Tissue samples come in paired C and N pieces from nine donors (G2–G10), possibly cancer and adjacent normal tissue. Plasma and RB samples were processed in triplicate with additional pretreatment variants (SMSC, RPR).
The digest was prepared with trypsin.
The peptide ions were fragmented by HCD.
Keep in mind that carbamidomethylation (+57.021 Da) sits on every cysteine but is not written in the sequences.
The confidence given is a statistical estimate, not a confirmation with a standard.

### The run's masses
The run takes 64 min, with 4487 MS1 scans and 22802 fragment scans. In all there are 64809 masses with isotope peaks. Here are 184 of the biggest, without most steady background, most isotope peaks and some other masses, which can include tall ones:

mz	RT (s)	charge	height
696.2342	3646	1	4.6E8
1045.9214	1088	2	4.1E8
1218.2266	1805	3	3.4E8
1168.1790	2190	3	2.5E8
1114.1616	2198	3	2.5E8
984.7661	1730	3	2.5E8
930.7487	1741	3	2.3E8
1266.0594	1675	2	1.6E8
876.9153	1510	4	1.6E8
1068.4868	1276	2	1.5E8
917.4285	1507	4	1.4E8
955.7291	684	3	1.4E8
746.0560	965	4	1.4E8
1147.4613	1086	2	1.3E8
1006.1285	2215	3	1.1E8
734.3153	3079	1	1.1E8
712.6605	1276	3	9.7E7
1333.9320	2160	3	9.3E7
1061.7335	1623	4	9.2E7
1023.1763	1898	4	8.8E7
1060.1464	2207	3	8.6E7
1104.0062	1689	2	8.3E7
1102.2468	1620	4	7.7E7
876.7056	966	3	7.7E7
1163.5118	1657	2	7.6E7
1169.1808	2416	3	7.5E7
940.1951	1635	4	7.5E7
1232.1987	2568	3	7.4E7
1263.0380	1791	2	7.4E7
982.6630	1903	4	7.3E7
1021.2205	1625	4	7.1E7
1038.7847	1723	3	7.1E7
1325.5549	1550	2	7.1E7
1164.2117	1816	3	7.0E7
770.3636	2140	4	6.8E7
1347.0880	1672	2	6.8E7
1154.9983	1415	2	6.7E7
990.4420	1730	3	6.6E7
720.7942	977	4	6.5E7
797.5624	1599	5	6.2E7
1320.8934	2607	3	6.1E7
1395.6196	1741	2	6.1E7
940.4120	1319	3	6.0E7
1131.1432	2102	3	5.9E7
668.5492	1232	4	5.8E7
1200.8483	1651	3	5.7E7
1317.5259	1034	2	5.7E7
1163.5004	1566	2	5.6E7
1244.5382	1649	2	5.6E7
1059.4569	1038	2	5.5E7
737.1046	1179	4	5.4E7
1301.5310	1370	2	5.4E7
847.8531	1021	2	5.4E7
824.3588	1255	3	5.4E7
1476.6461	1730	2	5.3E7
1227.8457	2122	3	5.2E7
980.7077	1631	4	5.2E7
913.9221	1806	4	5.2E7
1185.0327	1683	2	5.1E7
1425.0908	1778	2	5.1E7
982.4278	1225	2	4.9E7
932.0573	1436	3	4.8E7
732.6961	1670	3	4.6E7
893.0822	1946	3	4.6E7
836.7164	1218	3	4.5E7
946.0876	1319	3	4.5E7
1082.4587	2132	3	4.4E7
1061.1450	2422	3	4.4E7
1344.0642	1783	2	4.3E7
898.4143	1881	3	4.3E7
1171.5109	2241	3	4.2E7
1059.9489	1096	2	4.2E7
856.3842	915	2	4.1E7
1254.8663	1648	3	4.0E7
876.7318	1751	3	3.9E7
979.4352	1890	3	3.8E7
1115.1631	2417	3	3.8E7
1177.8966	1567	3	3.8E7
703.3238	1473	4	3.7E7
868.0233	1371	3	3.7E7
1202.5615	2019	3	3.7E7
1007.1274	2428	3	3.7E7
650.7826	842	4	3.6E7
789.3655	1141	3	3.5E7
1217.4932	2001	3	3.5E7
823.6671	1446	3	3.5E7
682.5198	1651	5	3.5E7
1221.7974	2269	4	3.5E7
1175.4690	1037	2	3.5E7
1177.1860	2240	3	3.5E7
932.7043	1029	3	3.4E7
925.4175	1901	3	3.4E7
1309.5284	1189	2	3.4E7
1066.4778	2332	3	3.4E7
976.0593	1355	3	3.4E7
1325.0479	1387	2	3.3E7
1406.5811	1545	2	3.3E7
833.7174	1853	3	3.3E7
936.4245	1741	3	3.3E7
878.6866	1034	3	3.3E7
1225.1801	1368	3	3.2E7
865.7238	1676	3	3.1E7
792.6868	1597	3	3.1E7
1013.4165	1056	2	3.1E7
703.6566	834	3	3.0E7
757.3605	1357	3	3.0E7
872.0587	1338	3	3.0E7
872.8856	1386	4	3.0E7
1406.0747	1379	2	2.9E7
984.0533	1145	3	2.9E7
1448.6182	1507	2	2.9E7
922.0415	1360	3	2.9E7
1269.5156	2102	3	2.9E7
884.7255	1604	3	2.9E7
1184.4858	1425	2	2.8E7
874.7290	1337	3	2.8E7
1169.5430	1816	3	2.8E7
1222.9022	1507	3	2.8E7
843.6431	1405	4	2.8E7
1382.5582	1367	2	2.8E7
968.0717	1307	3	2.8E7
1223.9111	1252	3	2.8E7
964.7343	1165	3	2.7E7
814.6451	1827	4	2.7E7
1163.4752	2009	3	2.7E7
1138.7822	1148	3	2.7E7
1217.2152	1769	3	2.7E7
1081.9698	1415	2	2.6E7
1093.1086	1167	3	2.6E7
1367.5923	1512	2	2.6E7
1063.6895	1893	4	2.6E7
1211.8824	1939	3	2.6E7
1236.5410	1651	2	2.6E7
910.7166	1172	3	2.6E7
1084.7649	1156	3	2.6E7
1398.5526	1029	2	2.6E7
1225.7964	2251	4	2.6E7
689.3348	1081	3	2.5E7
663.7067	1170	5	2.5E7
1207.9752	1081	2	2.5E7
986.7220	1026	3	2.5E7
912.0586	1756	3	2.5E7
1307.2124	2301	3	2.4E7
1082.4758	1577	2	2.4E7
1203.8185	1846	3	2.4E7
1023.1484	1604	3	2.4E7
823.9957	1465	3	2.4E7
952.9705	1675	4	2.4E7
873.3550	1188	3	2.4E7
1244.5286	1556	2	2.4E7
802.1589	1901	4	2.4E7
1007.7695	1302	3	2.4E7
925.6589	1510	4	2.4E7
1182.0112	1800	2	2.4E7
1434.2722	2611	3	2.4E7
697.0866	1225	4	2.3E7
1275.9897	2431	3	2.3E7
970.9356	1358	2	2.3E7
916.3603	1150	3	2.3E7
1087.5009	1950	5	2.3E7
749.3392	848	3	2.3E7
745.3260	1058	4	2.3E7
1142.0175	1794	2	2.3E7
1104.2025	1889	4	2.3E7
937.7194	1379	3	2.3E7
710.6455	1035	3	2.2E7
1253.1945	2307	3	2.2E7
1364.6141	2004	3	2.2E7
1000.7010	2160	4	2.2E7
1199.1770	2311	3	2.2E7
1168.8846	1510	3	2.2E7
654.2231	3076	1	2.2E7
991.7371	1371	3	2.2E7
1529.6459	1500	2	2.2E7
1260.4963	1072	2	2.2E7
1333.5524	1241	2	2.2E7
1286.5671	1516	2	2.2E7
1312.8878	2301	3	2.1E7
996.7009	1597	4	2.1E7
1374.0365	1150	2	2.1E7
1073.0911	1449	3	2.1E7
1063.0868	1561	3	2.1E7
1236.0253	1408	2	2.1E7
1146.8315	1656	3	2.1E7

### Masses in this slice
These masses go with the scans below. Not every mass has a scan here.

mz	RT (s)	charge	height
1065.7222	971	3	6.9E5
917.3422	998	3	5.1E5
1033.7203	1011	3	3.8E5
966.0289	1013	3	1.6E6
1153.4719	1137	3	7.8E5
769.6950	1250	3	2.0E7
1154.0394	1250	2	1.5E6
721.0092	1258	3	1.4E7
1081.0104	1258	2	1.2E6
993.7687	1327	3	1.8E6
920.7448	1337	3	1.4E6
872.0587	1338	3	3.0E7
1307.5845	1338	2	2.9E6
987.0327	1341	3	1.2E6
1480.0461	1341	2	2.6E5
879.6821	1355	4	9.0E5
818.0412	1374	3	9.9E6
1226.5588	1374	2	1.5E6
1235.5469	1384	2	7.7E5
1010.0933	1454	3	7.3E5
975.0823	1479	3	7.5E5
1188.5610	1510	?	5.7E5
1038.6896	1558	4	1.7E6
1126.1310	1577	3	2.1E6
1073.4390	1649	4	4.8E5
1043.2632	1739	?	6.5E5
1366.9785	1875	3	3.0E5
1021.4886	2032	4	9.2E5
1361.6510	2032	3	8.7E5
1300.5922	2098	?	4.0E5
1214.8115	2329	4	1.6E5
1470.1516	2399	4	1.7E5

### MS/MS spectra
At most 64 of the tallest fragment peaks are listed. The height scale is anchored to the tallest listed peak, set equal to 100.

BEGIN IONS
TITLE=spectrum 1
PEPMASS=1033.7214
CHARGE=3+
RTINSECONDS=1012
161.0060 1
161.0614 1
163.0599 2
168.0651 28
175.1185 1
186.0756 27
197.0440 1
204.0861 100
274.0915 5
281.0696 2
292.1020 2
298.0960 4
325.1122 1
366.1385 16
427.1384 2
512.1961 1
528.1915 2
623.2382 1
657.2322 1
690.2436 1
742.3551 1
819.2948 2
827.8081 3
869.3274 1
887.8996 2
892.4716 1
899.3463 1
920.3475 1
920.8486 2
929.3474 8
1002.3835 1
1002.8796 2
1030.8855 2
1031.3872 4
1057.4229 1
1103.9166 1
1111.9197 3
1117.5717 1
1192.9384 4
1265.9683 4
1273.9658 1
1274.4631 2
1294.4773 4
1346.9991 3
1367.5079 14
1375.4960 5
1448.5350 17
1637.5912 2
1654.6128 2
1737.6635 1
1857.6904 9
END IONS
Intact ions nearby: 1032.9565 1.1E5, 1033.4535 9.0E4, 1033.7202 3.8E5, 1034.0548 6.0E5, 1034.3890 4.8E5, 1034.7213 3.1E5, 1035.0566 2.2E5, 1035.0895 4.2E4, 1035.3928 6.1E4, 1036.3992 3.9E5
Assigned peaks:
175.12 y1 +R
623.24 y5
899.35 y7 +FE
1057.42 y9 +GT
298.10 b2 +CH
427.14 b3 +E
168.07 oxonium HexNAc-2H2O
186.08 oxonium HexNAc-H2O
204.09 oxonium HexNAc
366.14 oxonium HexHexNAc
512.20 oxonium HexHexNAcFuc
528.19 oxonium Hex2HexNAc
827.81 Y0 2+
929.35 Y1 2+
1002.38 Y1+Fuc 2+
1030.89 Y2 2+
1103.92 Y2+Fuc 2+
1111.92 Y3 2+
1192.94 Y4 2+
1273.97 Y5 2+
1654.61 Y0
1857.69 Y1
1002.88 Y1+Fuc 2+ isotope
1031.39 Y2 2+ isotope
1274.46 Y5 2+ isotope
Possible peptides:
1) CHEGNGTFECGACR, glycosylated (about 1445 Da of glycan, composition uncertain)	0.90

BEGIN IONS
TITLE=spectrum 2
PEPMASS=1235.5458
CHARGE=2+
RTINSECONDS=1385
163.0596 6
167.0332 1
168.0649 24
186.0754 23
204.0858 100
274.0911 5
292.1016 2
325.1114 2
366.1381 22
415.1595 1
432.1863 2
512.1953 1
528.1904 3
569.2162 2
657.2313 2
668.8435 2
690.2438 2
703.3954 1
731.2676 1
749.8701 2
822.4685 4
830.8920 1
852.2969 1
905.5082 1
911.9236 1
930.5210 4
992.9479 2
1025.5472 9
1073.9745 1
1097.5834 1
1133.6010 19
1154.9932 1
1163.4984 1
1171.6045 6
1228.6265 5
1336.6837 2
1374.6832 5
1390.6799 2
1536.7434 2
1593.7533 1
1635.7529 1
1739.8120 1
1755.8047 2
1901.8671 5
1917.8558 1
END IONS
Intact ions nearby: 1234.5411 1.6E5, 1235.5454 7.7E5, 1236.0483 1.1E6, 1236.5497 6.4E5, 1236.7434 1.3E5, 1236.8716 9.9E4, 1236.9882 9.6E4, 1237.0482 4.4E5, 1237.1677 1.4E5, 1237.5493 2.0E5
Assigned peaks: no assignments
Possible peptides: unknown

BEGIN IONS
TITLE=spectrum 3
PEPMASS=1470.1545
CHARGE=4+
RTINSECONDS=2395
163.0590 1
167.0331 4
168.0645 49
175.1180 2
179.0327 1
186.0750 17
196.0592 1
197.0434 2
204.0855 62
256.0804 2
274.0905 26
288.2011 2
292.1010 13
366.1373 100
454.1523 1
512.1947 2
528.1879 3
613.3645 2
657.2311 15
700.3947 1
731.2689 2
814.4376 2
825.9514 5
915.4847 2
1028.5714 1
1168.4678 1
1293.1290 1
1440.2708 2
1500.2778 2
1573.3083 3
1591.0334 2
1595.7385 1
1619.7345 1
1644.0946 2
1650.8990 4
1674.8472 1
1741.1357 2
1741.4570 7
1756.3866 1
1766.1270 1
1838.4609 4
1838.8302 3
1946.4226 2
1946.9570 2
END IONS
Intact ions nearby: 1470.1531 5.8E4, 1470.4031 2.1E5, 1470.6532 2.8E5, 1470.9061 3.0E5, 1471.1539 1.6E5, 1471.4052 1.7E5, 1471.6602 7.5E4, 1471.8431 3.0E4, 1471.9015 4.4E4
Assigned peaks:
175.12 y1 +R
288.20 y2 +L
613.36 y5 +PVE
700.39 y6 +S
814.44 y7 +N
915.48 y8 +T
1028.57 y9 +L
1650.90 y15
825.95 y15 2+
168.06 oxonium HexNAc-2H2O
186.08 oxonium HexNAc-H2O
204.09 oxonium HexNAc
274.09 oxonium NeuAc-H2O
292.10 oxonium NeuAc
366.14 oxonium HexHexNAc
512.19 oxonium HexHexNAcFuc
528.19 oxonium Hex2HexNAc
657.23 oxonium HexHexNAcNeuAc
1500.28 Y1 2+
1573.31 Y1+Fuc 2+
1674.85 Y2+Fuc 2+
Possible peptides:
1) RSN[Glycan:HexNAc6Hex7Fuc1NeuAc2]YTPITNVPPEVTVLTNSPVELR	0.90

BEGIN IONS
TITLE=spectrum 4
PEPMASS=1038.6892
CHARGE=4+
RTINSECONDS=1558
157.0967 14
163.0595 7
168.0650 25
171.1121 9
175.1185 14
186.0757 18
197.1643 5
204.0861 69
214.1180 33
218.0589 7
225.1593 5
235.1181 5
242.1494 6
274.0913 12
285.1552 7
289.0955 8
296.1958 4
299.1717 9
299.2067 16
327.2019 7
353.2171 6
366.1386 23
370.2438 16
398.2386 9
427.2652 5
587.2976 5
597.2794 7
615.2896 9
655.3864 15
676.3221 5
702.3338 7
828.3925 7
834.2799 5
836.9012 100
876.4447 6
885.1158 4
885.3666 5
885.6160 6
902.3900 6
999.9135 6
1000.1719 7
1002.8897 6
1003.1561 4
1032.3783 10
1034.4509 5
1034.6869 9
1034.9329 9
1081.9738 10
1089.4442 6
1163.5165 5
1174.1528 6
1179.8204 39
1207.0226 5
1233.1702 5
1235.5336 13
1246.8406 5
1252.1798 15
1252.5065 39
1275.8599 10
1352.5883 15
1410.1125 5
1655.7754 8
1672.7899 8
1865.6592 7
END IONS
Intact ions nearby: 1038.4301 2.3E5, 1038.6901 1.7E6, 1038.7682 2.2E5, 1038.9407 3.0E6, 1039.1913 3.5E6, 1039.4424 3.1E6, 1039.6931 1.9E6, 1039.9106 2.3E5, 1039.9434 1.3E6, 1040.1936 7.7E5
Assigned peaks:
175.12 y1 +R
655.39 y7
702.33 y13 2+
1672.79 y16 +PAT
836.90 y16 2+
1081.97 y21 2+
1163.52 y22 2+ +Y
1207.02 y23 2+ +S
1235.53 y24 2+ +G
1352.59 y26 2+ +PH
1089.44 y30 3+
1179.82 y33 3+ +P[Oxidation]SA
1233.17 y34 3+ +C
1252.18 y35 3+ +G
1275.86 y36 3+ +A
157.10 b2 +GV
214.12 b3 +G
327.20 b4 +L
398.24 b5 +A
615.29 b7 +GC
1655.78 y16-NH3
828.39 y16-NH3 2+
597.28 b7-H2O
299.21 a4
370.24 a5
587.30 a7
171.11 int. GL
218.06 int. GC
235.12 int. PH
242.15 int. GLA
289.10 int. CQ
299.17 int. GLAG
1252.51 y35 3+ isotope
Possible peptides:
1) GVGLAGCP[Oxidation]SACQCNPHGSYGGTCDPATGQCSCRPGVGGLR	0.35
2) something else	0.65

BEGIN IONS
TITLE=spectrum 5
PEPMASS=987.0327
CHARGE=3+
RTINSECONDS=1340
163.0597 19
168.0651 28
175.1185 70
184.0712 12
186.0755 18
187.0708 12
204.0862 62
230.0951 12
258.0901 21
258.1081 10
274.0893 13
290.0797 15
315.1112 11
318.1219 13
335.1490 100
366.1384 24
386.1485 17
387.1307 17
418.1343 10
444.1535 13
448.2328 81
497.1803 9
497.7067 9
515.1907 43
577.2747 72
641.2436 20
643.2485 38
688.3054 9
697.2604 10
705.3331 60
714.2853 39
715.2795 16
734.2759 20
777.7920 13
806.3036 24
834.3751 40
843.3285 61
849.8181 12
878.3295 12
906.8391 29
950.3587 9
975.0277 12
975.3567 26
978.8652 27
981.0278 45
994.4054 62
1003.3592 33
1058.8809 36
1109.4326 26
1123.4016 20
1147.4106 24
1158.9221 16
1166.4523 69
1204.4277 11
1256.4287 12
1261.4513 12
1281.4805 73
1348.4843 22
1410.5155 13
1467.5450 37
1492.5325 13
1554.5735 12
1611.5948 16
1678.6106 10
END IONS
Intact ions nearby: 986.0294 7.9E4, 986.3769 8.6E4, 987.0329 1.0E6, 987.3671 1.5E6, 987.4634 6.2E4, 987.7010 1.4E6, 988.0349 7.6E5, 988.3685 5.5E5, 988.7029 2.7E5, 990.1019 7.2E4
Assigned peaks:
175.12 y1 +R
335.15 y2 +C
448.23 y3 +L
577.27 y4 +E
705.33 y5 +Q
834.38 y6 +E
994.41 y7 +C
497.71 y7 2+
1109.43 y8 +D
1166.45 y9 +G
1281.48 y10 +D
641.24 y10 2+
1410.52 y11 +E
1467.55 y12 +G
734.28 y12 2+
1554.57 y13 +S
777.79 y13 2+
1611.59 y14 +G
806.30 y14 2+
849.82 y15 2+ +S
878.33 y16 2+ +G
906.84 y17 2+ +G
950.36 y18 2+ +S
978.87 y19 2+ +G
1058.88 y20 2+ +C
1123.40 y21 2+ +E
1158.92 y22 2+ +A
386.15 b4
515.19 b5 +E
643.25 b6 +Q
714.29 b7 +A
843.33 b8 +E
1003.36 b9 +C
1147.41 b11 +GS
1204.43 b12 +G
1261.45 b13 +G
1348.48 b14 +S
1492.53 b16 +GS
1678.61 b18 +GE
318.12 y2-NH3
688.31 y5-NH3
497.18 b5-H2O
697.26 b7-NH3
975.36 a9
981.03 parent-H2O 3+
187.07 int. GE
230.10 int. PC-CO
258.09 int. PC
258.11 int. EQ
290.08 int. CE
315.11 int. GPC
387.13 int. PCE
444.15 int. GPCE
Possible peptides:
1) AGPCEQAECGSGGSGSGEDGDCEQELCR	0.99

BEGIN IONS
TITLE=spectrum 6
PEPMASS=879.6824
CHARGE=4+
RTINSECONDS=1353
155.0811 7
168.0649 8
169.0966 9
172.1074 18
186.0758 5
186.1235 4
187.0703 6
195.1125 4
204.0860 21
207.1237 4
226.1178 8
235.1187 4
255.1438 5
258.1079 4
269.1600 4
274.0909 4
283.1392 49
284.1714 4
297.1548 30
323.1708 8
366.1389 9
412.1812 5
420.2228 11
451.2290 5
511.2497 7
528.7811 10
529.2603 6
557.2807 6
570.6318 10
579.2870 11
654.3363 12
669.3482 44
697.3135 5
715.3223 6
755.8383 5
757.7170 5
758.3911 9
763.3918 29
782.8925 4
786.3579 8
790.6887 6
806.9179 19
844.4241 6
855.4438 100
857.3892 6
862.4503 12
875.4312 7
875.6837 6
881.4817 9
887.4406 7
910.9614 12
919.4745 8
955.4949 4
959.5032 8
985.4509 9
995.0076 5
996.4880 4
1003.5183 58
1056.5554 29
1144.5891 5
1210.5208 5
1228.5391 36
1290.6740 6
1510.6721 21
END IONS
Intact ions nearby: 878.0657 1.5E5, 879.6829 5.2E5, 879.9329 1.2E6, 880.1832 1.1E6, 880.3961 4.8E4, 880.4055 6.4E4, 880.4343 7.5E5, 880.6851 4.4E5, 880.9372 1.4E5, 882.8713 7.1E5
Assigned peaks:
284.17 y2 +HK
862.45 y7
959.50 y8 +P
1056.56 y9 +P
528.78 y9 2+
1290.67 y11 +PH
758.39 y13 2+ +PQ
806.92 y14 2+ +P
855.44 y15 2+ +P
570.63 y15 3+
919.47 y16 2+ +Q
1003.52 y18 2+ +PA
669.35 y18 3+
1144.59 y21 2+ +PGQ
763.39 y21 3+
844.42 y24 3+ +GGE
996.49 y29 3+
529.26 b6
715.32 b8 +GE
786.36 b9 +A
857.39 b10 +A
985.45 b11 +Q
1228.54 b14 +GGE
1510.67 b17 +PGQ
910.96 y16-NH3 2+
995.01 y18-NH3 2+
226.12 b3-H2O
412.18 b5-H2O
511.25 b6-H2O
697.31 b8-H2O
1210.52 b14-H2O
155.08 int. PG
169.10 int. PA
187.07 int. EG
195.11 int. PP
207.12 int. PH-CO
235.12 int. PH
258.11 int. GEA
283.14 int. PGQ
297.15 int. QPA
323.17 int. QPP
420.22 int. QPPP
451.23 int. PPQQ
557.28 int. PPQPH
579.29 int. PPQQQ
654.34 int. PPPQPH
Possible peptides:
1) AATEGVGEAAQGGEPGQPAQPPPQPHPPPPQQQHK	0.90

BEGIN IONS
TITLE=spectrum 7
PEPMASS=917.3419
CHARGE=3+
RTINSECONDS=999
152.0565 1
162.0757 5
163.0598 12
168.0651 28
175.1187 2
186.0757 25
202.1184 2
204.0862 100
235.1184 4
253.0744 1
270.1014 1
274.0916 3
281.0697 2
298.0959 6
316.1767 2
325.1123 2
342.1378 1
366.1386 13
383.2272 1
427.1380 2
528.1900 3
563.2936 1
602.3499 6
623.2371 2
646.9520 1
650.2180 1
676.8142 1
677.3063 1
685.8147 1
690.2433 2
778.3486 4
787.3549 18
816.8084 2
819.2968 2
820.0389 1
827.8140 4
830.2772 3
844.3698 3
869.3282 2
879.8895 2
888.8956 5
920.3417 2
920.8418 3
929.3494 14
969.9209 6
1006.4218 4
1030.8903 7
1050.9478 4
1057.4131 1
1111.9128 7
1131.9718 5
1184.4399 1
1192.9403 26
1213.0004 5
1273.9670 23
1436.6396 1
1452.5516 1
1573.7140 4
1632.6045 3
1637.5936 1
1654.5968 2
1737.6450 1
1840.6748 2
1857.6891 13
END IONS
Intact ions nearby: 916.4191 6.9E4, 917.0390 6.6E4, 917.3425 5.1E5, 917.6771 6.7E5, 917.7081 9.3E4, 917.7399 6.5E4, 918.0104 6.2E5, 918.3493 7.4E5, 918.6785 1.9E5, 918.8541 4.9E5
Assigned peaks:
175.12 y1 +R
623.24 y5
1057.41 y9
298.10 b2 +CH
427.14 b3 +E
270.10 a2
168.07 oxonium HexNAc-2H2O
186.08 oxonium HexNAc-H2O
204.09 oxonium HexNAc
366.14 oxonium HexHexNAc
528.19 oxonium Hex2HexNAc
827.81 Y0 2+
929.35 Y1 2+
1030.89 Y2 2+
1111.91 Y3 2+
1192.94 Y4 2+
1273.97 Y5 2+
1654.60 Y0
1857.69 Y1
Possible peptides:
1) CHEGN[Glycan:HexNAc3Hex3]GTFECGACR	0.90

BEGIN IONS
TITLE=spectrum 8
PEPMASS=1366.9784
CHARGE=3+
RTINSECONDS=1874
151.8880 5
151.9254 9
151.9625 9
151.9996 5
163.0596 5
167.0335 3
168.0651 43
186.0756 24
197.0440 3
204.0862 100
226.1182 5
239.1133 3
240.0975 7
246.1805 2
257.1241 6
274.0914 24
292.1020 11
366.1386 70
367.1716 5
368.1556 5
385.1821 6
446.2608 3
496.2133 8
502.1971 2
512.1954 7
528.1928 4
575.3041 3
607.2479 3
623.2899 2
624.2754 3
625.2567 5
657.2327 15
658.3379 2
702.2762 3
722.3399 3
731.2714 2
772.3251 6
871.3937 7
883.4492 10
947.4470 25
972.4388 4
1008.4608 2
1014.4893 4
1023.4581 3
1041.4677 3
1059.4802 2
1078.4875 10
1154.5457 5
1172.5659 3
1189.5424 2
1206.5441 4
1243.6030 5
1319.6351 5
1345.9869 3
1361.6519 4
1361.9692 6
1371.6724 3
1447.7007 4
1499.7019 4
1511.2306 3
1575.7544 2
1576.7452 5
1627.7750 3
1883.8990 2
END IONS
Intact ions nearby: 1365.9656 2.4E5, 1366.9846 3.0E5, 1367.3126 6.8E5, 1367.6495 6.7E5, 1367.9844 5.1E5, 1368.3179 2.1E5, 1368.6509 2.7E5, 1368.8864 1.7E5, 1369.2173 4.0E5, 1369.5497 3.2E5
Assigned peaks:
246.18 y2 +VK
446.26 y4 +AE
575.30 y5 +E
722.34 y6 +M[Oxidation]
947.45 y8 +PQ
1078.49 y9 +M
1206.54 y10 +Q
1319.64 y11 +L
1447.70 y12 +Q
1575.75 y13 +Q
367.17 b3 +TQH
496.21 b4 +E
625.26 b5 +E
772.33 b6 +F
871.39 b7 +V
972.44 b8 +T
1059.48 b9 +S
1172.57 b10 +L
1243.60 b11 +A
1371.67 b12 +Q
1499.70 b13 +Q
1627.78 b14 +Q
1883.90 b16 +QQ
1511.23 b25 2+
1576.75 b26 2+ +M
658.34 y6-CH4SO
883.45 y8-CH4SO
1014.49 y9-CH4SO
1189.54 y10-NH3
240.10 b4-NH3 2+
607.25 b5-H2O
1041.47 b9-H2O
1154.55 b10-H2O
385.18 int. QQQ
502.20 int. PQM[Oxidation]E
702.28 int. PQM[Oxidation]EAE
Possible peptides:
1) TQHEEFVTSLAQQQQQQQQQQQQLQMPQM[Oxidation]EAEVK	0.99

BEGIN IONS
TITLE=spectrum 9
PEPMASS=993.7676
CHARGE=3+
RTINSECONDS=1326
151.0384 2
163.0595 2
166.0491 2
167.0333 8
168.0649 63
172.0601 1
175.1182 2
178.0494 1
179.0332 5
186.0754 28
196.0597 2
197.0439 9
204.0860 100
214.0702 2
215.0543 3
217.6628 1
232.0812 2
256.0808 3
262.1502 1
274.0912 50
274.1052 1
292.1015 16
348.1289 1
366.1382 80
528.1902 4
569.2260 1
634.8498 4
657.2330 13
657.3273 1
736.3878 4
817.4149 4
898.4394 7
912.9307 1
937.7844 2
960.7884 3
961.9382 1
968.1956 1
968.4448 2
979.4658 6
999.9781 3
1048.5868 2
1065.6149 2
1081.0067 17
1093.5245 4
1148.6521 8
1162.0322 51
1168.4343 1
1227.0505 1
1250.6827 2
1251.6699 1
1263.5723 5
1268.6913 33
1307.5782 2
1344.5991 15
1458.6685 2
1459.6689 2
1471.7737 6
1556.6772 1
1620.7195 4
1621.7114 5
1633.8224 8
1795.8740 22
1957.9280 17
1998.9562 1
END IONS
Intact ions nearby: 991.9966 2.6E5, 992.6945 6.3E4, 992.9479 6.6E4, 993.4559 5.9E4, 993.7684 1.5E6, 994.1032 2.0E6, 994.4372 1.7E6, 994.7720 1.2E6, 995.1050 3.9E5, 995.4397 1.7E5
Assigned peaks:
175.12 y1 +R
262.15 y2 +S
736.39 y7-H2O
168.06 oxonium HexNAc-2H2O
186.08 oxonium HexNAc-H2O
204.09 oxonium HexNAc
274.09 oxonium NeuAc-H2O
292.10 oxonium NeuAc
366.14 oxonium HexHexNAc
528.19 oxonium Hex2HexNAc
634.85 Y1 2+
657.23 oxonium HexHexNAcNeuAc
817.41 Y3 2+
898.44 Y4 2+
979.47 Y5 2+
1065.61 Y0
1268.69 Y1
1471.77 Y2
1633.82 Y3
1795.87 Y4
1957.93 Y5
Possible peptides:
1) VVLGAHN[Glycan:HexNAc4Hex5NeuAc1]LSR	0.90

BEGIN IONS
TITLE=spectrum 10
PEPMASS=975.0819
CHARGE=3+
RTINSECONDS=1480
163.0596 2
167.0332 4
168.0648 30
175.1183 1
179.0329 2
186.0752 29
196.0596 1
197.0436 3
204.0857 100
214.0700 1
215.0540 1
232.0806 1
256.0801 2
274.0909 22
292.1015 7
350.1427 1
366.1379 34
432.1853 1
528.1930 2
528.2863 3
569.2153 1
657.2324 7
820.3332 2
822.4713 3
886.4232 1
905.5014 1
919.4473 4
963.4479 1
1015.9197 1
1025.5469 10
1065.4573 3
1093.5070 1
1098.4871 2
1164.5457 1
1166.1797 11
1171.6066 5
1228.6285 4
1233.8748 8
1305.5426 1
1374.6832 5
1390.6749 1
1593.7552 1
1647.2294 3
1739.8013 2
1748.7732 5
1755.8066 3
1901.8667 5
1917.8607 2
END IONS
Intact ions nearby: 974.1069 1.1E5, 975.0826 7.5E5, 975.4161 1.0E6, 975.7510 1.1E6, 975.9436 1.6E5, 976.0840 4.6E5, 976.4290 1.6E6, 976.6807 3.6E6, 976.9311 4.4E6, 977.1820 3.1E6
Assigned peaks: no assignments
Possible peptides: no peptide assigned

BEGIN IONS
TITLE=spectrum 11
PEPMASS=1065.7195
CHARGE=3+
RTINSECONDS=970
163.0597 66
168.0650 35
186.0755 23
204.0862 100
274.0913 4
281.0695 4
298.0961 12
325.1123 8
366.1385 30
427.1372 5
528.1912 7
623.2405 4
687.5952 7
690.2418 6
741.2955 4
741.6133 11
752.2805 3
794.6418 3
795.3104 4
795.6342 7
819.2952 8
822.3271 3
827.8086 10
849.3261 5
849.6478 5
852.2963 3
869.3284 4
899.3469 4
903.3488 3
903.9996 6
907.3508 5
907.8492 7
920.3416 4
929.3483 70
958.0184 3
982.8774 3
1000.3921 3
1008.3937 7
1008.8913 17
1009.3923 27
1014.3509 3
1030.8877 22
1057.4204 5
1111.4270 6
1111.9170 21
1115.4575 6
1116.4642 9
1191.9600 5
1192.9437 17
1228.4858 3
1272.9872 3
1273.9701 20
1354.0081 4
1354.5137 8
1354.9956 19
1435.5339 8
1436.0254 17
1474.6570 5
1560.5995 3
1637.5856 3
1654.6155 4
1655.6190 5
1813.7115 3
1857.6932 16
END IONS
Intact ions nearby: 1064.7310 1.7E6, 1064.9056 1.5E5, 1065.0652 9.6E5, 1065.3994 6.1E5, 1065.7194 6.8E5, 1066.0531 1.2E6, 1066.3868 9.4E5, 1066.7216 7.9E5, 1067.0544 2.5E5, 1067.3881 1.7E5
Assigned peaks:
623.24 y5
752.28 y6 +E
899.35 y7 +F
1000.39 y8 +T
1057.42 y9 +G
1228.49 y11 +GN
298.10 b2 +CH
427.14 b3 +E
903.35 b8
168.07 oxonium HexNAc-2H2O
186.08 oxonium HexNAc-H2O
204.09 oxonium HexNAc
366.14 oxonium HexHexNAc
528.19 oxonium Hex2HexNAc
687.60 Y2 3+
741.61 Y3 3+
795.63 Y4 3+
827.81 Y0 2+
849.65 Y5 3+
929.35 Y1 2+
1030.89 Y2 2+
1111.92 Y3 2+
1192.94 Y4 2+
1273.97 Y5 2+
1654.62 Y0
1857.69 Y1
1655.62 Y0 isotope
Possible peptides:
1) CHEGNGTFECGACR carrying about 1541 Da of N-glycan of unsettled composition	0.90

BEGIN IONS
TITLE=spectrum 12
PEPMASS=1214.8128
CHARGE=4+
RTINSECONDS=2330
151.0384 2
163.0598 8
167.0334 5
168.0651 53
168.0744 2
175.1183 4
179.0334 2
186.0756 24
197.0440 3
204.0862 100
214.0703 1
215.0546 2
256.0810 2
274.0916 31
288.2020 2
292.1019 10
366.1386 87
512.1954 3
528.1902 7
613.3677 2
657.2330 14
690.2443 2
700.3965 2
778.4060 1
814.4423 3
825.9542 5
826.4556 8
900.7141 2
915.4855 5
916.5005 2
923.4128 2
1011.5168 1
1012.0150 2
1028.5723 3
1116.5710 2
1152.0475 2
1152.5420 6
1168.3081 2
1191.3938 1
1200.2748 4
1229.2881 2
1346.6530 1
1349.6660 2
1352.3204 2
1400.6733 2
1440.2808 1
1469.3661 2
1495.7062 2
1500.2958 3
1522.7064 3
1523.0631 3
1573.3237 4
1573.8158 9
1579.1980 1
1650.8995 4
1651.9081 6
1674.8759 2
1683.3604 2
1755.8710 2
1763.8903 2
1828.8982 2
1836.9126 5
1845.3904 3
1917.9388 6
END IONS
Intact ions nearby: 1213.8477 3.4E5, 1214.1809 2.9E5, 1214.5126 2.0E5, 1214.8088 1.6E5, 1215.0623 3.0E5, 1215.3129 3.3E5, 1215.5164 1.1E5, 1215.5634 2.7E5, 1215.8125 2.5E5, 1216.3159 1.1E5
Assigned peaks:
175.12 y1 +R
288.20 y2 +L
613.37 y5 +PVE
700.40 y6 +S
814.44 y7 +N
915.49 y8 +T
1028.57 y9 +L
1650.90 y15
825.95 y15 2+
168.07 oxonium HexNAc-2H2O
186.08 oxonium HexNAc-H2O
204.09 oxonium HexNAc
274.09 oxonium NeuAc-H2O
292.10 oxonium NeuAc
366.14 oxonium HexHexNAc
512.20 oxonium HexHexNAcFuc
528.19 oxonium Hex2HexNAc
657.23 oxonium HexHexNAcNeuAc
1500.30 Y1 2+
1573.32 Y1+Fuc 2+
826.46 y15 2+ isotope
1573.82 Y1+Fuc 2+ isotope
1651.91 y15 isotope
Possible peptides:
1) RSN[Glycan:HexNAc4Hex5Fuc1NeuAc1]YTPITNVPPEVTVLTNSPVELR	0.90

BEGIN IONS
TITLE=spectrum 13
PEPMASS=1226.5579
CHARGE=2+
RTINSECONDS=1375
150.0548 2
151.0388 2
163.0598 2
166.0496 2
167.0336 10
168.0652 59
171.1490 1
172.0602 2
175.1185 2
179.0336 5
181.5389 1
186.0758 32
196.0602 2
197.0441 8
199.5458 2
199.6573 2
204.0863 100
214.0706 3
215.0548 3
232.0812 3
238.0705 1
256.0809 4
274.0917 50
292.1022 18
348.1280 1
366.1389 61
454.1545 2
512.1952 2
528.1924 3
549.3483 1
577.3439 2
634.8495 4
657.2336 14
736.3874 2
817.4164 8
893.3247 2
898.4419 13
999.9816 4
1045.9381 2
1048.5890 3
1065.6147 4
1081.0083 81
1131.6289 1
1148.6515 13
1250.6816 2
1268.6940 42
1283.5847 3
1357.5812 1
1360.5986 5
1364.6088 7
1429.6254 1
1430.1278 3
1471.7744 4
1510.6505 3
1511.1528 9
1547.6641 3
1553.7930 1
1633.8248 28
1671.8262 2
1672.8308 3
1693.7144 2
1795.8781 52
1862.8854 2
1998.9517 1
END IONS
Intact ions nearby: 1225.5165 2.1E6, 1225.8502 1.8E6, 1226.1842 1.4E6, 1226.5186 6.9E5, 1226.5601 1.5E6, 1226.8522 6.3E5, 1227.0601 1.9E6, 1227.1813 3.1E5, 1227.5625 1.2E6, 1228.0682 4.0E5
Assigned peaks:
175.12 y1 +R
577.34 b6
736.39 y7-H2O
171.15 a2
549.35 a6
168.07 oxonium HexNAc-2H2O
186.08 oxonium HexNAc-H2O
204.09 oxonium HexNAc
274.09 oxonium NeuAc-H2O
292.10 oxonium NeuAc
366.14 oxonium HexHexNAc
528.19 oxonium Hex2HexNAc
634.85 Y1 2+
657.23 oxonium HexHexNAcNeuAc
817.42 Y3 2+
898.44 Y4 2+
1065.61 Y0
1268.69 Y1
1471.77 Y2
1633.82 Y3
1795.88 Y4
Possible peptides:
1) VVLGAHNLSR carrying about 1386 Da of N-glycan of unsettled composition	0.90

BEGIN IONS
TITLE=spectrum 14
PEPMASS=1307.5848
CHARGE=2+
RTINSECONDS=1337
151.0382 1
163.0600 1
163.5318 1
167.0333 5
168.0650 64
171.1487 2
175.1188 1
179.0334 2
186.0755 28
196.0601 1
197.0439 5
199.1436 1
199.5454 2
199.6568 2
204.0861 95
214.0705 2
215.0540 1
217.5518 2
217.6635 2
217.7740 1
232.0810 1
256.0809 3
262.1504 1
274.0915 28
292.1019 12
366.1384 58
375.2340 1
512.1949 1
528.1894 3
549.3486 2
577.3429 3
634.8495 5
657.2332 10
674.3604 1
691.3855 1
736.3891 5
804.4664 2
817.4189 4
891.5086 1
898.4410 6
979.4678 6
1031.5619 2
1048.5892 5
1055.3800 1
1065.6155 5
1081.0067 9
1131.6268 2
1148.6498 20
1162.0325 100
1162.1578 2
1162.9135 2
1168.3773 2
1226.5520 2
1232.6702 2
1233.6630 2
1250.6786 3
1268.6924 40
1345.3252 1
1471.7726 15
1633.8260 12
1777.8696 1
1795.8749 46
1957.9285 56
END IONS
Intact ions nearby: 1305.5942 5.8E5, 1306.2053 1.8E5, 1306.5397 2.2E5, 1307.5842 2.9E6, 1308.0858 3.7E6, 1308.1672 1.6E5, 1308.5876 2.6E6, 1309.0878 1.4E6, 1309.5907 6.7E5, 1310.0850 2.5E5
Assigned peaks:
175.12 y1 +R
262.15 y2 +S
375.23 y3 +L
199.14 b2 +VV
577.34 b6
691.39 b7 +N
804.47 b8 +L
891.51 b9 +S
736.39 y7-H2O
674.36 b7-NH3
171.15 a2
549.35 a6
168.07 oxonium HexNAc-2H2O
186.08 oxonium HexNAc-H2O
204.09 oxonium HexNAc
274.09 oxonium NeuAc-H2O
292.10 oxonium NeuAc
366.14 oxonium HexHexNAc
528.19 oxonium Hex2HexNAc
634.85 Y1 2+
657.23 oxonium HexHexNAcNeuAc
817.42 Y3 2+
898.44 Y4 2+
979.47 Y5 2+
1065.62 Y0
1268.69 Y1
1471.77 Y2
1633.83 Y3
1795.87 Y4
1957.93 Y5
Possible peptides:
1) VVLGAHNLSR carrying about 1549 Da of N-glycan of unsettled composition	0.90

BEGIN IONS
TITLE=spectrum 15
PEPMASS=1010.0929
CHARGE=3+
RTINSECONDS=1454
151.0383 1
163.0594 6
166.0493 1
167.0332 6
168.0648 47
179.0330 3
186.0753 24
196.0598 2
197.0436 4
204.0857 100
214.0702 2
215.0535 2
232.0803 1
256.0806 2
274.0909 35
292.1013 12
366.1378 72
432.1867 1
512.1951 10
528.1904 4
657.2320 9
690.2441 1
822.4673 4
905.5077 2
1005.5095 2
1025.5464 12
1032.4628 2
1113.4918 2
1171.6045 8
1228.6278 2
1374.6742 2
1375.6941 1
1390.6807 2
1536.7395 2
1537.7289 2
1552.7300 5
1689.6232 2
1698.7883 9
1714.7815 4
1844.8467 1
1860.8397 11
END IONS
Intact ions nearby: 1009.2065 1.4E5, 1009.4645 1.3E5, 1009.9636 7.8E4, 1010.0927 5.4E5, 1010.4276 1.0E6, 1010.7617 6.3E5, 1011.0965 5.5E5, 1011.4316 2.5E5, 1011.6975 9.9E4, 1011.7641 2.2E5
Assigned peaks: no assignments
Possible peptides: none found

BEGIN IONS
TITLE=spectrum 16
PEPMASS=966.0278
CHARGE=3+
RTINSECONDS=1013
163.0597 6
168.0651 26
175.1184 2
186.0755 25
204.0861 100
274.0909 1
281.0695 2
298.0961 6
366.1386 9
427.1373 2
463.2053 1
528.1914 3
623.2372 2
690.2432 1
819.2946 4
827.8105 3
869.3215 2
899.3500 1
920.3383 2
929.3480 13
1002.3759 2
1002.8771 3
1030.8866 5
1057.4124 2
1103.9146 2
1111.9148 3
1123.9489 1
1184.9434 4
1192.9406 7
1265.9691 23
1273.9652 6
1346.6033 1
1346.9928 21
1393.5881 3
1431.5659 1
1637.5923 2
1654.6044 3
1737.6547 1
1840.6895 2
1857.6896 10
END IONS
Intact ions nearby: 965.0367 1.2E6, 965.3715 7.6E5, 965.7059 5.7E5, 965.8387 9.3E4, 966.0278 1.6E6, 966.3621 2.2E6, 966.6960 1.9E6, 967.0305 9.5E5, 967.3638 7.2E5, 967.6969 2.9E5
Assigned peaks:
175.12 y1 +R
463.21 y4 +GAC
623.24 y5 +C
899.35 y7 +FE
1057.41 y9 +GT
298.10 b2 +CH
427.14 b3 +E
168.07 oxonium HexNAc-2H2O
186.08 oxonium HexNAc-H2O
204.09 oxonium HexNAc
366.14 oxonium HexHexNAc
528.19 oxonium Hex2HexNAc
827.81 Y0 2+
929.35 Y1 2+
1002.38 Y1+Fuc 2+
1030.89 Y2 2+
1103.91 Y2+Fuc 2+
1111.91 Y3 2+
1192.94 Y4 2+
1273.97 Y5 2+
1654.60 Y0
1857.69 Y1
1002.88 Y1+Fuc 2+ isotope
Possible peptides:
1) CHEGN[Glycan:HexNAc3Hex3Fuc1]GTFECGACR	0.90

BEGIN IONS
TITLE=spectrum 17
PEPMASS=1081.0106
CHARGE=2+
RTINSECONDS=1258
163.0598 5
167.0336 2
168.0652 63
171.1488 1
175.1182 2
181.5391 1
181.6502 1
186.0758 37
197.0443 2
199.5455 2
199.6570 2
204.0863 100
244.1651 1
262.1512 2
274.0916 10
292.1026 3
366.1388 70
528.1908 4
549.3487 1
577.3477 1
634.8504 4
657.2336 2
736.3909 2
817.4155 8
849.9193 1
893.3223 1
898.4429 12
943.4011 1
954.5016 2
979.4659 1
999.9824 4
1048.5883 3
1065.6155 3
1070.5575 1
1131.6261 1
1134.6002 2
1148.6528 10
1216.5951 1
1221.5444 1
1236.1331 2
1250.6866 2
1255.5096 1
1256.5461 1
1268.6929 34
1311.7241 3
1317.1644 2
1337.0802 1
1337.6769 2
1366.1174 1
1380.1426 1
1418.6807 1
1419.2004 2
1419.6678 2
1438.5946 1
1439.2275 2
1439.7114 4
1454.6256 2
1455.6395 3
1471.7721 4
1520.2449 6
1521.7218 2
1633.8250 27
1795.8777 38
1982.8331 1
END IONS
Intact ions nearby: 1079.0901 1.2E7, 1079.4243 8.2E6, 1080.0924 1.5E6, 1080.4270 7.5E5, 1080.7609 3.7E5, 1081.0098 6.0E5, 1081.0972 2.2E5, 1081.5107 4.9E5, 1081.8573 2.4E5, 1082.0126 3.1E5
Assigned peaks:
175.12 y1 +R
262.15 y2 +S
577.35 b6
736.39 y7-H2O
171.15 a2
549.35 a6
168.07 oxonium HexNAc-2H2O
186.08 oxonium HexNAc-H2O
204.09 oxonium HexNAc
366.14 oxonium HexHexNAc
528.19 oxonium Hex2HexNAc
634.85 Y1 2+
817.42 Y3 2+
898.44 Y4 2+
979.47 Y5 2+
1065.62 Y0
1268.69 Y1
1471.77 Y2
1633.83 Y3
1795.88 Y4
Possible peptides:
1) VVLGAHNLSR plus an N-glycan near 1095 Da; its composition is open	0.90

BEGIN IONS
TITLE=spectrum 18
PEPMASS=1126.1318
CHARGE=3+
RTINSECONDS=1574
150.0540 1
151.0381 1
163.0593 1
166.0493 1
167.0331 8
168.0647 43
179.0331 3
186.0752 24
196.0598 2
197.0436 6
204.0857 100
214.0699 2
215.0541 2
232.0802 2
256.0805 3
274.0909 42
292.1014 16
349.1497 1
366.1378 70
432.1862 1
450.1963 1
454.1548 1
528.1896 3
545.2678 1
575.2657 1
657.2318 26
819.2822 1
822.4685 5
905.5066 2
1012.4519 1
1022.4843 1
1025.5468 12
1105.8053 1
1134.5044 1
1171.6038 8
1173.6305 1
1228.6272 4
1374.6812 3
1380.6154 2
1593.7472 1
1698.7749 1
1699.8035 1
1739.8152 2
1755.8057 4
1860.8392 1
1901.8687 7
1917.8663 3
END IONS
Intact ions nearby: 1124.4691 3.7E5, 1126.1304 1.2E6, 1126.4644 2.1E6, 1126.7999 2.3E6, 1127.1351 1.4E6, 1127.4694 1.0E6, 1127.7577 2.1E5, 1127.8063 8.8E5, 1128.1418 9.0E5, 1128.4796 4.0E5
Assigned peaks:
349.15 b3 +ANY
450.20 b4 +T
432.19 b4-H2O
545.27 b5-H2O
168.06 oxonium HexNAc-2H2O
186.08 oxonium HexNAc-H2O
204.09 oxonium HexNAc
274.09 oxonium NeuAc-H2O
292.10 oxonium NeuAc
366.14 oxonium HexHexNAc
528.19 oxonium Hex2HexNAc
657.23 oxonium HexHexNAcNeuAc
822.47 Y0
1025.55 Y1
1171.60 Y1+Fuc
1228.63 Y2
1374.68 Y2+Fuc
Possible peptides:
1) AN[Glycan:HexNAc5Hex5Fuc1NeuAc2]YTILK	0.90

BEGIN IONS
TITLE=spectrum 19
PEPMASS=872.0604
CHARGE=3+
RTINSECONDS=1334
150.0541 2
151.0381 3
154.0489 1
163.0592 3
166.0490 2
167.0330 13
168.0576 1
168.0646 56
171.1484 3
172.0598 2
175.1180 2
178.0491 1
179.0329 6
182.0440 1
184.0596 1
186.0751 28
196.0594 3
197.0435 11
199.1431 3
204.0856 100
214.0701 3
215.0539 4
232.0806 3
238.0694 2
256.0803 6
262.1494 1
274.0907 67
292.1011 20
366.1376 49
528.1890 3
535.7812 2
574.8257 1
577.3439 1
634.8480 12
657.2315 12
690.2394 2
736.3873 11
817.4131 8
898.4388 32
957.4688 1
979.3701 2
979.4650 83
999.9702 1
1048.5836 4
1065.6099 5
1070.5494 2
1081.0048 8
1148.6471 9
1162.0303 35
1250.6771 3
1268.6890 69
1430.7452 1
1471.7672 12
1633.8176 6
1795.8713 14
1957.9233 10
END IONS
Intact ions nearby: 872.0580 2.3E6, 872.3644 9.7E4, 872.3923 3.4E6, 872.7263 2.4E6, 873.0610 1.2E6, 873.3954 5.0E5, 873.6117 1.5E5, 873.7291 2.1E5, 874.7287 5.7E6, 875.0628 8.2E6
Assigned peaks:
175.12 y1 +R
262.15 y2 +S
199.14 b2 +VV
577.34 b6
736.39 y7-H2O
171.15 a2
168.06 oxonium HexNAc-2H2O
186.08 oxonium HexNAc-H2O
204.09 oxonium HexNAc
274.09 oxonium NeuAc-H2O
292.10 oxonium NeuAc
366.14 oxonium HexHexNAc
528.19 oxonium Hex2HexNAc
634.85 Y1 2+
657.23 oxonium HexHexNAcNeuAc
817.41 Y3 2+
898.44 Y4 2+
979.47 Y5 2+
1065.61 Y0
1268.69 Y1
1471.77 Y2
1633.82 Y3
1795.87 Y4
1957.92 Y5
Possible peptides:
1) VVLGAHN[Glycan:HexNAc3Hex4NeuAc1]LSR	0.90

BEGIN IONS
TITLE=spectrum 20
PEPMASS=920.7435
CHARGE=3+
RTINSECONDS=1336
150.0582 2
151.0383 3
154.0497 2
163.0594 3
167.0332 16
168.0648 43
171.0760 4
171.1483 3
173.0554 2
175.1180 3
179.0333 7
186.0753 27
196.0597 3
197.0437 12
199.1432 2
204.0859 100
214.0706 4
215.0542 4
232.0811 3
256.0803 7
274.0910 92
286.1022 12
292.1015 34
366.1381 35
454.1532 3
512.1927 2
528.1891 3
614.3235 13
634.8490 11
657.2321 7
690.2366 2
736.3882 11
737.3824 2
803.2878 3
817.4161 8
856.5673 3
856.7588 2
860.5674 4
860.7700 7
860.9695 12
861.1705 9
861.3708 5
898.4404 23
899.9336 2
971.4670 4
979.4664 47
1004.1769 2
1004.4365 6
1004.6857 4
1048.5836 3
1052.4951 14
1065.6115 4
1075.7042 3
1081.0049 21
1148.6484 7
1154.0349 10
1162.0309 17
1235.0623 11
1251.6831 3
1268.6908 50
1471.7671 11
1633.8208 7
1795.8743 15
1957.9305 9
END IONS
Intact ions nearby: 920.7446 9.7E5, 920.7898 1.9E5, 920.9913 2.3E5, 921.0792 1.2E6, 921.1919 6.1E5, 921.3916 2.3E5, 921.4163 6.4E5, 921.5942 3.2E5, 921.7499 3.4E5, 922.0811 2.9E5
Assigned peaks:
175.12 y1 +R
199.14 b2 +VV
736.39 y7-H2O
737.38 y7-NH3
171.15 a2
168.06 oxonium HexNAc-2H2O
186.08 oxonium HexNAc-H2O
204.09 oxonium HexNAc
274.09 oxonium NeuAc-H2O
292.10 oxonium NeuAc
366.14 oxonium HexHexNAc
512.19 oxonium HexHexNAcFuc
528.19 oxonium Hex2HexNAc
634.85 Y1 2+
657.23 oxonium HexHexNAcNeuAc
817.42 Y3 2+
898.44 Y4 2+
979.47 Y5 2+
1065.61 Y0
1268.69 Y1
1471.77 Y2
1633.82 Y3
1795.87 Y4
1957.93 Y5
Possible peptides:
1) VVLGAHN[Glycan:HexNAc3Hex4Fuc1NeuAc1]LSR	0.90

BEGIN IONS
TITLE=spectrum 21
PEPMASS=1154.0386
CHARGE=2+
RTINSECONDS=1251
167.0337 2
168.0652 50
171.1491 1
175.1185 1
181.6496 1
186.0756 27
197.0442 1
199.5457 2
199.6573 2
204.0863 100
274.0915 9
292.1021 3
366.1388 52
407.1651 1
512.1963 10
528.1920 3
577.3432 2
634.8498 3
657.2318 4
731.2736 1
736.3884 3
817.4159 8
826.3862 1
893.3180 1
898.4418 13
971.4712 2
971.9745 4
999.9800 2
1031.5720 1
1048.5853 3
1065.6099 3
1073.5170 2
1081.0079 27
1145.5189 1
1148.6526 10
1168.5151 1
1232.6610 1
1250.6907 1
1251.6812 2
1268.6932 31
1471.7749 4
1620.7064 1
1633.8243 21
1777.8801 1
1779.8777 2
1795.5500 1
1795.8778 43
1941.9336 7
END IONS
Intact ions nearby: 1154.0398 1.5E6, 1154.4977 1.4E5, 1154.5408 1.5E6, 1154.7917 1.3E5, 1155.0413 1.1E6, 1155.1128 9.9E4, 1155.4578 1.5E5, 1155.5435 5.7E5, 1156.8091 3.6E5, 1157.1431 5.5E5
Assigned peaks:
175.12 y1 +R
577.34 b6
736.39 y7-H2O
171.15 a2
168.07 oxonium HexNAc-2H2O
186.08 oxonium HexNAc-H2O
204.09 oxonium HexNAc
366.14 oxonium HexHexNAc
512.20 oxonium HexHexNAcFuc
528.19 oxonium Hex2HexNAc
634.85 Y1 2+
817.42 Y3 2+
898.44 Y4 2+
1065.61 Y0
1268.69 Y1
1471.77 Y2
1633.82 Y3
1795.88 Y4
Possible peptides:
1) VVLGAHNLSR with an N-glycan of about 1241 Da, composition not settled	0.90

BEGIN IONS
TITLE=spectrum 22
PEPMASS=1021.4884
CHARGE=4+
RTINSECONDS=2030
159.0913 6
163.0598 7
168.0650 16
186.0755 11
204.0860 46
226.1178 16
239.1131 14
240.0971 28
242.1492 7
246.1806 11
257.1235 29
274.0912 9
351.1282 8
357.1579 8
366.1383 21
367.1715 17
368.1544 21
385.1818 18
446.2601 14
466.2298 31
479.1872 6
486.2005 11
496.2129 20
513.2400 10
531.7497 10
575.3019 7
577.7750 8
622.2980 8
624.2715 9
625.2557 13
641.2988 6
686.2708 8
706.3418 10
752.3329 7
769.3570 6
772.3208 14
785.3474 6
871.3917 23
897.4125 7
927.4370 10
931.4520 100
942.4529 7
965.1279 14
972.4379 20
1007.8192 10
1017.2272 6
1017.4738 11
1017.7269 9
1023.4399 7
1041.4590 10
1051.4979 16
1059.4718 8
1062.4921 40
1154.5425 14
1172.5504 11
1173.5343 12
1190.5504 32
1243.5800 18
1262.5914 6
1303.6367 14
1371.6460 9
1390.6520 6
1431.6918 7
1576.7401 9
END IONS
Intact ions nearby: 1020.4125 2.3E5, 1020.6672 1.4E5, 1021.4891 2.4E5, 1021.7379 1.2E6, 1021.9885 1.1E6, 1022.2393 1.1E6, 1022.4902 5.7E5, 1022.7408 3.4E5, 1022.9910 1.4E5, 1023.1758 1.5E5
Compared with scan 8, this peptide measures about 15.99 Da lighter. Recurring here: that scan's b8, b9, b10, b12, b26 2+, y2, y4 and y5. Shifted by that mass: scan 8's y6 to 706.34, y8 to 931.45, y9 to 1062.49, y10 to 1190.55, y11 to 1303.64.
Assigned peaks:
246.18 y2 +VK
446.26 y4 +AE
575.30 y5 +E
706.34 y6 +M
931.45 y8 +PQ
466.23 y8 2+
1062.49 y9 +M
531.75 y9 2+
1190.55 y10 +Q
1303.64 y11 +L
1431.69 y12 +Q
367.17 b3 +TQH
496.21 b4 +E
625.26 b5 +E
772.32 b6 +F
871.39 b7 +V
972.44 b8 +T
1059.47 b9 +S
1172.55 b10 +L
622.30 b11 2+ +A
1371.65 b12 +Q
942.45 b16 2+
1262.59 b21 2+
1390.65 b23 2+ +QQ
1576.74 b26 2+ +LQM
1173.53 y10-NH3
479.19 b4-NH3
240.10 b4-NH3 2+
1041.46 b9-H2O
1154.54 b10-H2O
577.78 b10-H2O 2+
1017.23 parent-NH3 4+
226.12 int. PQ
242.15 int. QL
257.12 int. QQ
357.16 int. QMP
385.18 int. QQQ
486.20 int. PQME
513.24 int. QQQQ
1017.47 parent-NH3 4+ isotope
1017.73 parent-NH3 4+ 2nd isotope
Possible peptides:
1) TQHEEFVTSLAQQQQQQQQQQQQLQMPQMEAEVK	0.99

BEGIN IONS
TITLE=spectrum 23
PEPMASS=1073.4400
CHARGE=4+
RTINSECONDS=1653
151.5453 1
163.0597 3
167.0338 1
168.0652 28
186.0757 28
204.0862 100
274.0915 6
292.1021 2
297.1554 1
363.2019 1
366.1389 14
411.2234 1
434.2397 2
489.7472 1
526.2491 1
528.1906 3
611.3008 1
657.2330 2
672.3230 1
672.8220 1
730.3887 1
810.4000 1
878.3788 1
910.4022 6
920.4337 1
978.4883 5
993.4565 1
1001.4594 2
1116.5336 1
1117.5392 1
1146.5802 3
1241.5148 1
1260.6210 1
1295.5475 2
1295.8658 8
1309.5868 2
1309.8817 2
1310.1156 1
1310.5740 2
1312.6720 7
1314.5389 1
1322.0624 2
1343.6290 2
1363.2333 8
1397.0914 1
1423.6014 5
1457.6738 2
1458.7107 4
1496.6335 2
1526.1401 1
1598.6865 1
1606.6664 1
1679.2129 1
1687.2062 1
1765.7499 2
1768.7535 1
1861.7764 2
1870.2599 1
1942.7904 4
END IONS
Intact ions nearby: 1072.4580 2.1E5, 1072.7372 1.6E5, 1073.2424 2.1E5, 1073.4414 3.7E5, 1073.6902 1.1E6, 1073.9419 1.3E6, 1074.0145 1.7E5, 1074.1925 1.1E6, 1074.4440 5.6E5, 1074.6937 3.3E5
Assigned peaks: no assignments
Possible peptides: unidentified

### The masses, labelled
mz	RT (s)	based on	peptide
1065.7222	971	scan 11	CHEGNGTFECGACR plus an N-glycan near 1541 Da; its composition is open
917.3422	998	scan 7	CHEGN[Glycan:HexNAc3Hex3]GTFECGACR
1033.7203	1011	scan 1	CHEGNGTFECGACR plus an N-glycan near 1445 Da; its composition is open
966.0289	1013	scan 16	CHEGN[Glycan:HexNAc3Hex3Fuc1]GTFECGACR
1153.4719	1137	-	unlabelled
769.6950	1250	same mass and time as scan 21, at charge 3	VVLGAHNLSR carrying about 1241 Da of N-glycan of unsettled composition
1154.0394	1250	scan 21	VVLGAHNLSR carrying about 1241 Da of N-glycan of unsettled composition
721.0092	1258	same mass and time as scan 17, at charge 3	VVLGAHNLSR carrying about 1095 Da of N-glycan of unsettled composition
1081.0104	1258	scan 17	VVLGAHNLSR, glycosylated (about 1095 Da of glycan, composition uncertain)
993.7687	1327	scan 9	VVLGAHN[Glycan:HexNAc4Hex5NeuAc1]LSR
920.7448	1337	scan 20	VVLGAHN[Glycan:HexNAc3Hex4Fuc1NeuAc1]LSR
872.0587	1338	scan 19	VVLGAHN[Glycan:HexNAc3Hex4NeuAc1]LSR
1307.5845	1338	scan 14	VVLGAHNLSR, glycosylated (about 1549 Da of glycan, composition uncertain)
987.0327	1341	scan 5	AGPCEQAECGSGGSGSGEDGDCEQELCR
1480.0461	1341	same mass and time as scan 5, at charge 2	AGPCEQAECGSGGSGSGEDGDCEQELCR
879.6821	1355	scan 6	AATEGVGEAAQGGEPGQPAQPPPQPHPPPPQQQHK
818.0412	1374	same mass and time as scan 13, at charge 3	VVLGAHNLSR carrying about 1386 Da of N-glycan of unsettled composition
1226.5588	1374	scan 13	VVLGAHNLSR carrying about 1386 Da of N-glycan of unsettled composition
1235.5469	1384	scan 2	unlabelled
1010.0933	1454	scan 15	unlabelled
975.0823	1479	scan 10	unlabelled
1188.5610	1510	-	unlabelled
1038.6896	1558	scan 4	GVGLAGCP[Oxidation]SACQCNPHGSYGGTCDPATGQCSCRPGVGGLR (only a guess)
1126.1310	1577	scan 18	AN[Glycan:HexNAc5Hex5Fuc1NeuAc2]YTILK
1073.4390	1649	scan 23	unlabelled
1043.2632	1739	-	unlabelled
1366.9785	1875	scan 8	TQHEEFVTSLAQQQQQQQQQQQQLQMPQM[Oxidation]EAEVK
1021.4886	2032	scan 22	TQHEEFVTSLAQQQQQQQQQQQQLQMPQMEAEVK
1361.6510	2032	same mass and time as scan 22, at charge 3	TQHEEFVTSLAQQQQQQQQQQQQLQMPQMEAEVK
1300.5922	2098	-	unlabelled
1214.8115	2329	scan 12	RSN[Glycan:HexNAc4Hex5Fuc1NeuAc1]YTPITNVPPEVTVLTNSPVELR
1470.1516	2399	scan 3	RSN[Glycan:HexNAc6Hex7Fuc1NeuAc2]YTPITNVPPEVTVLTNSPVELR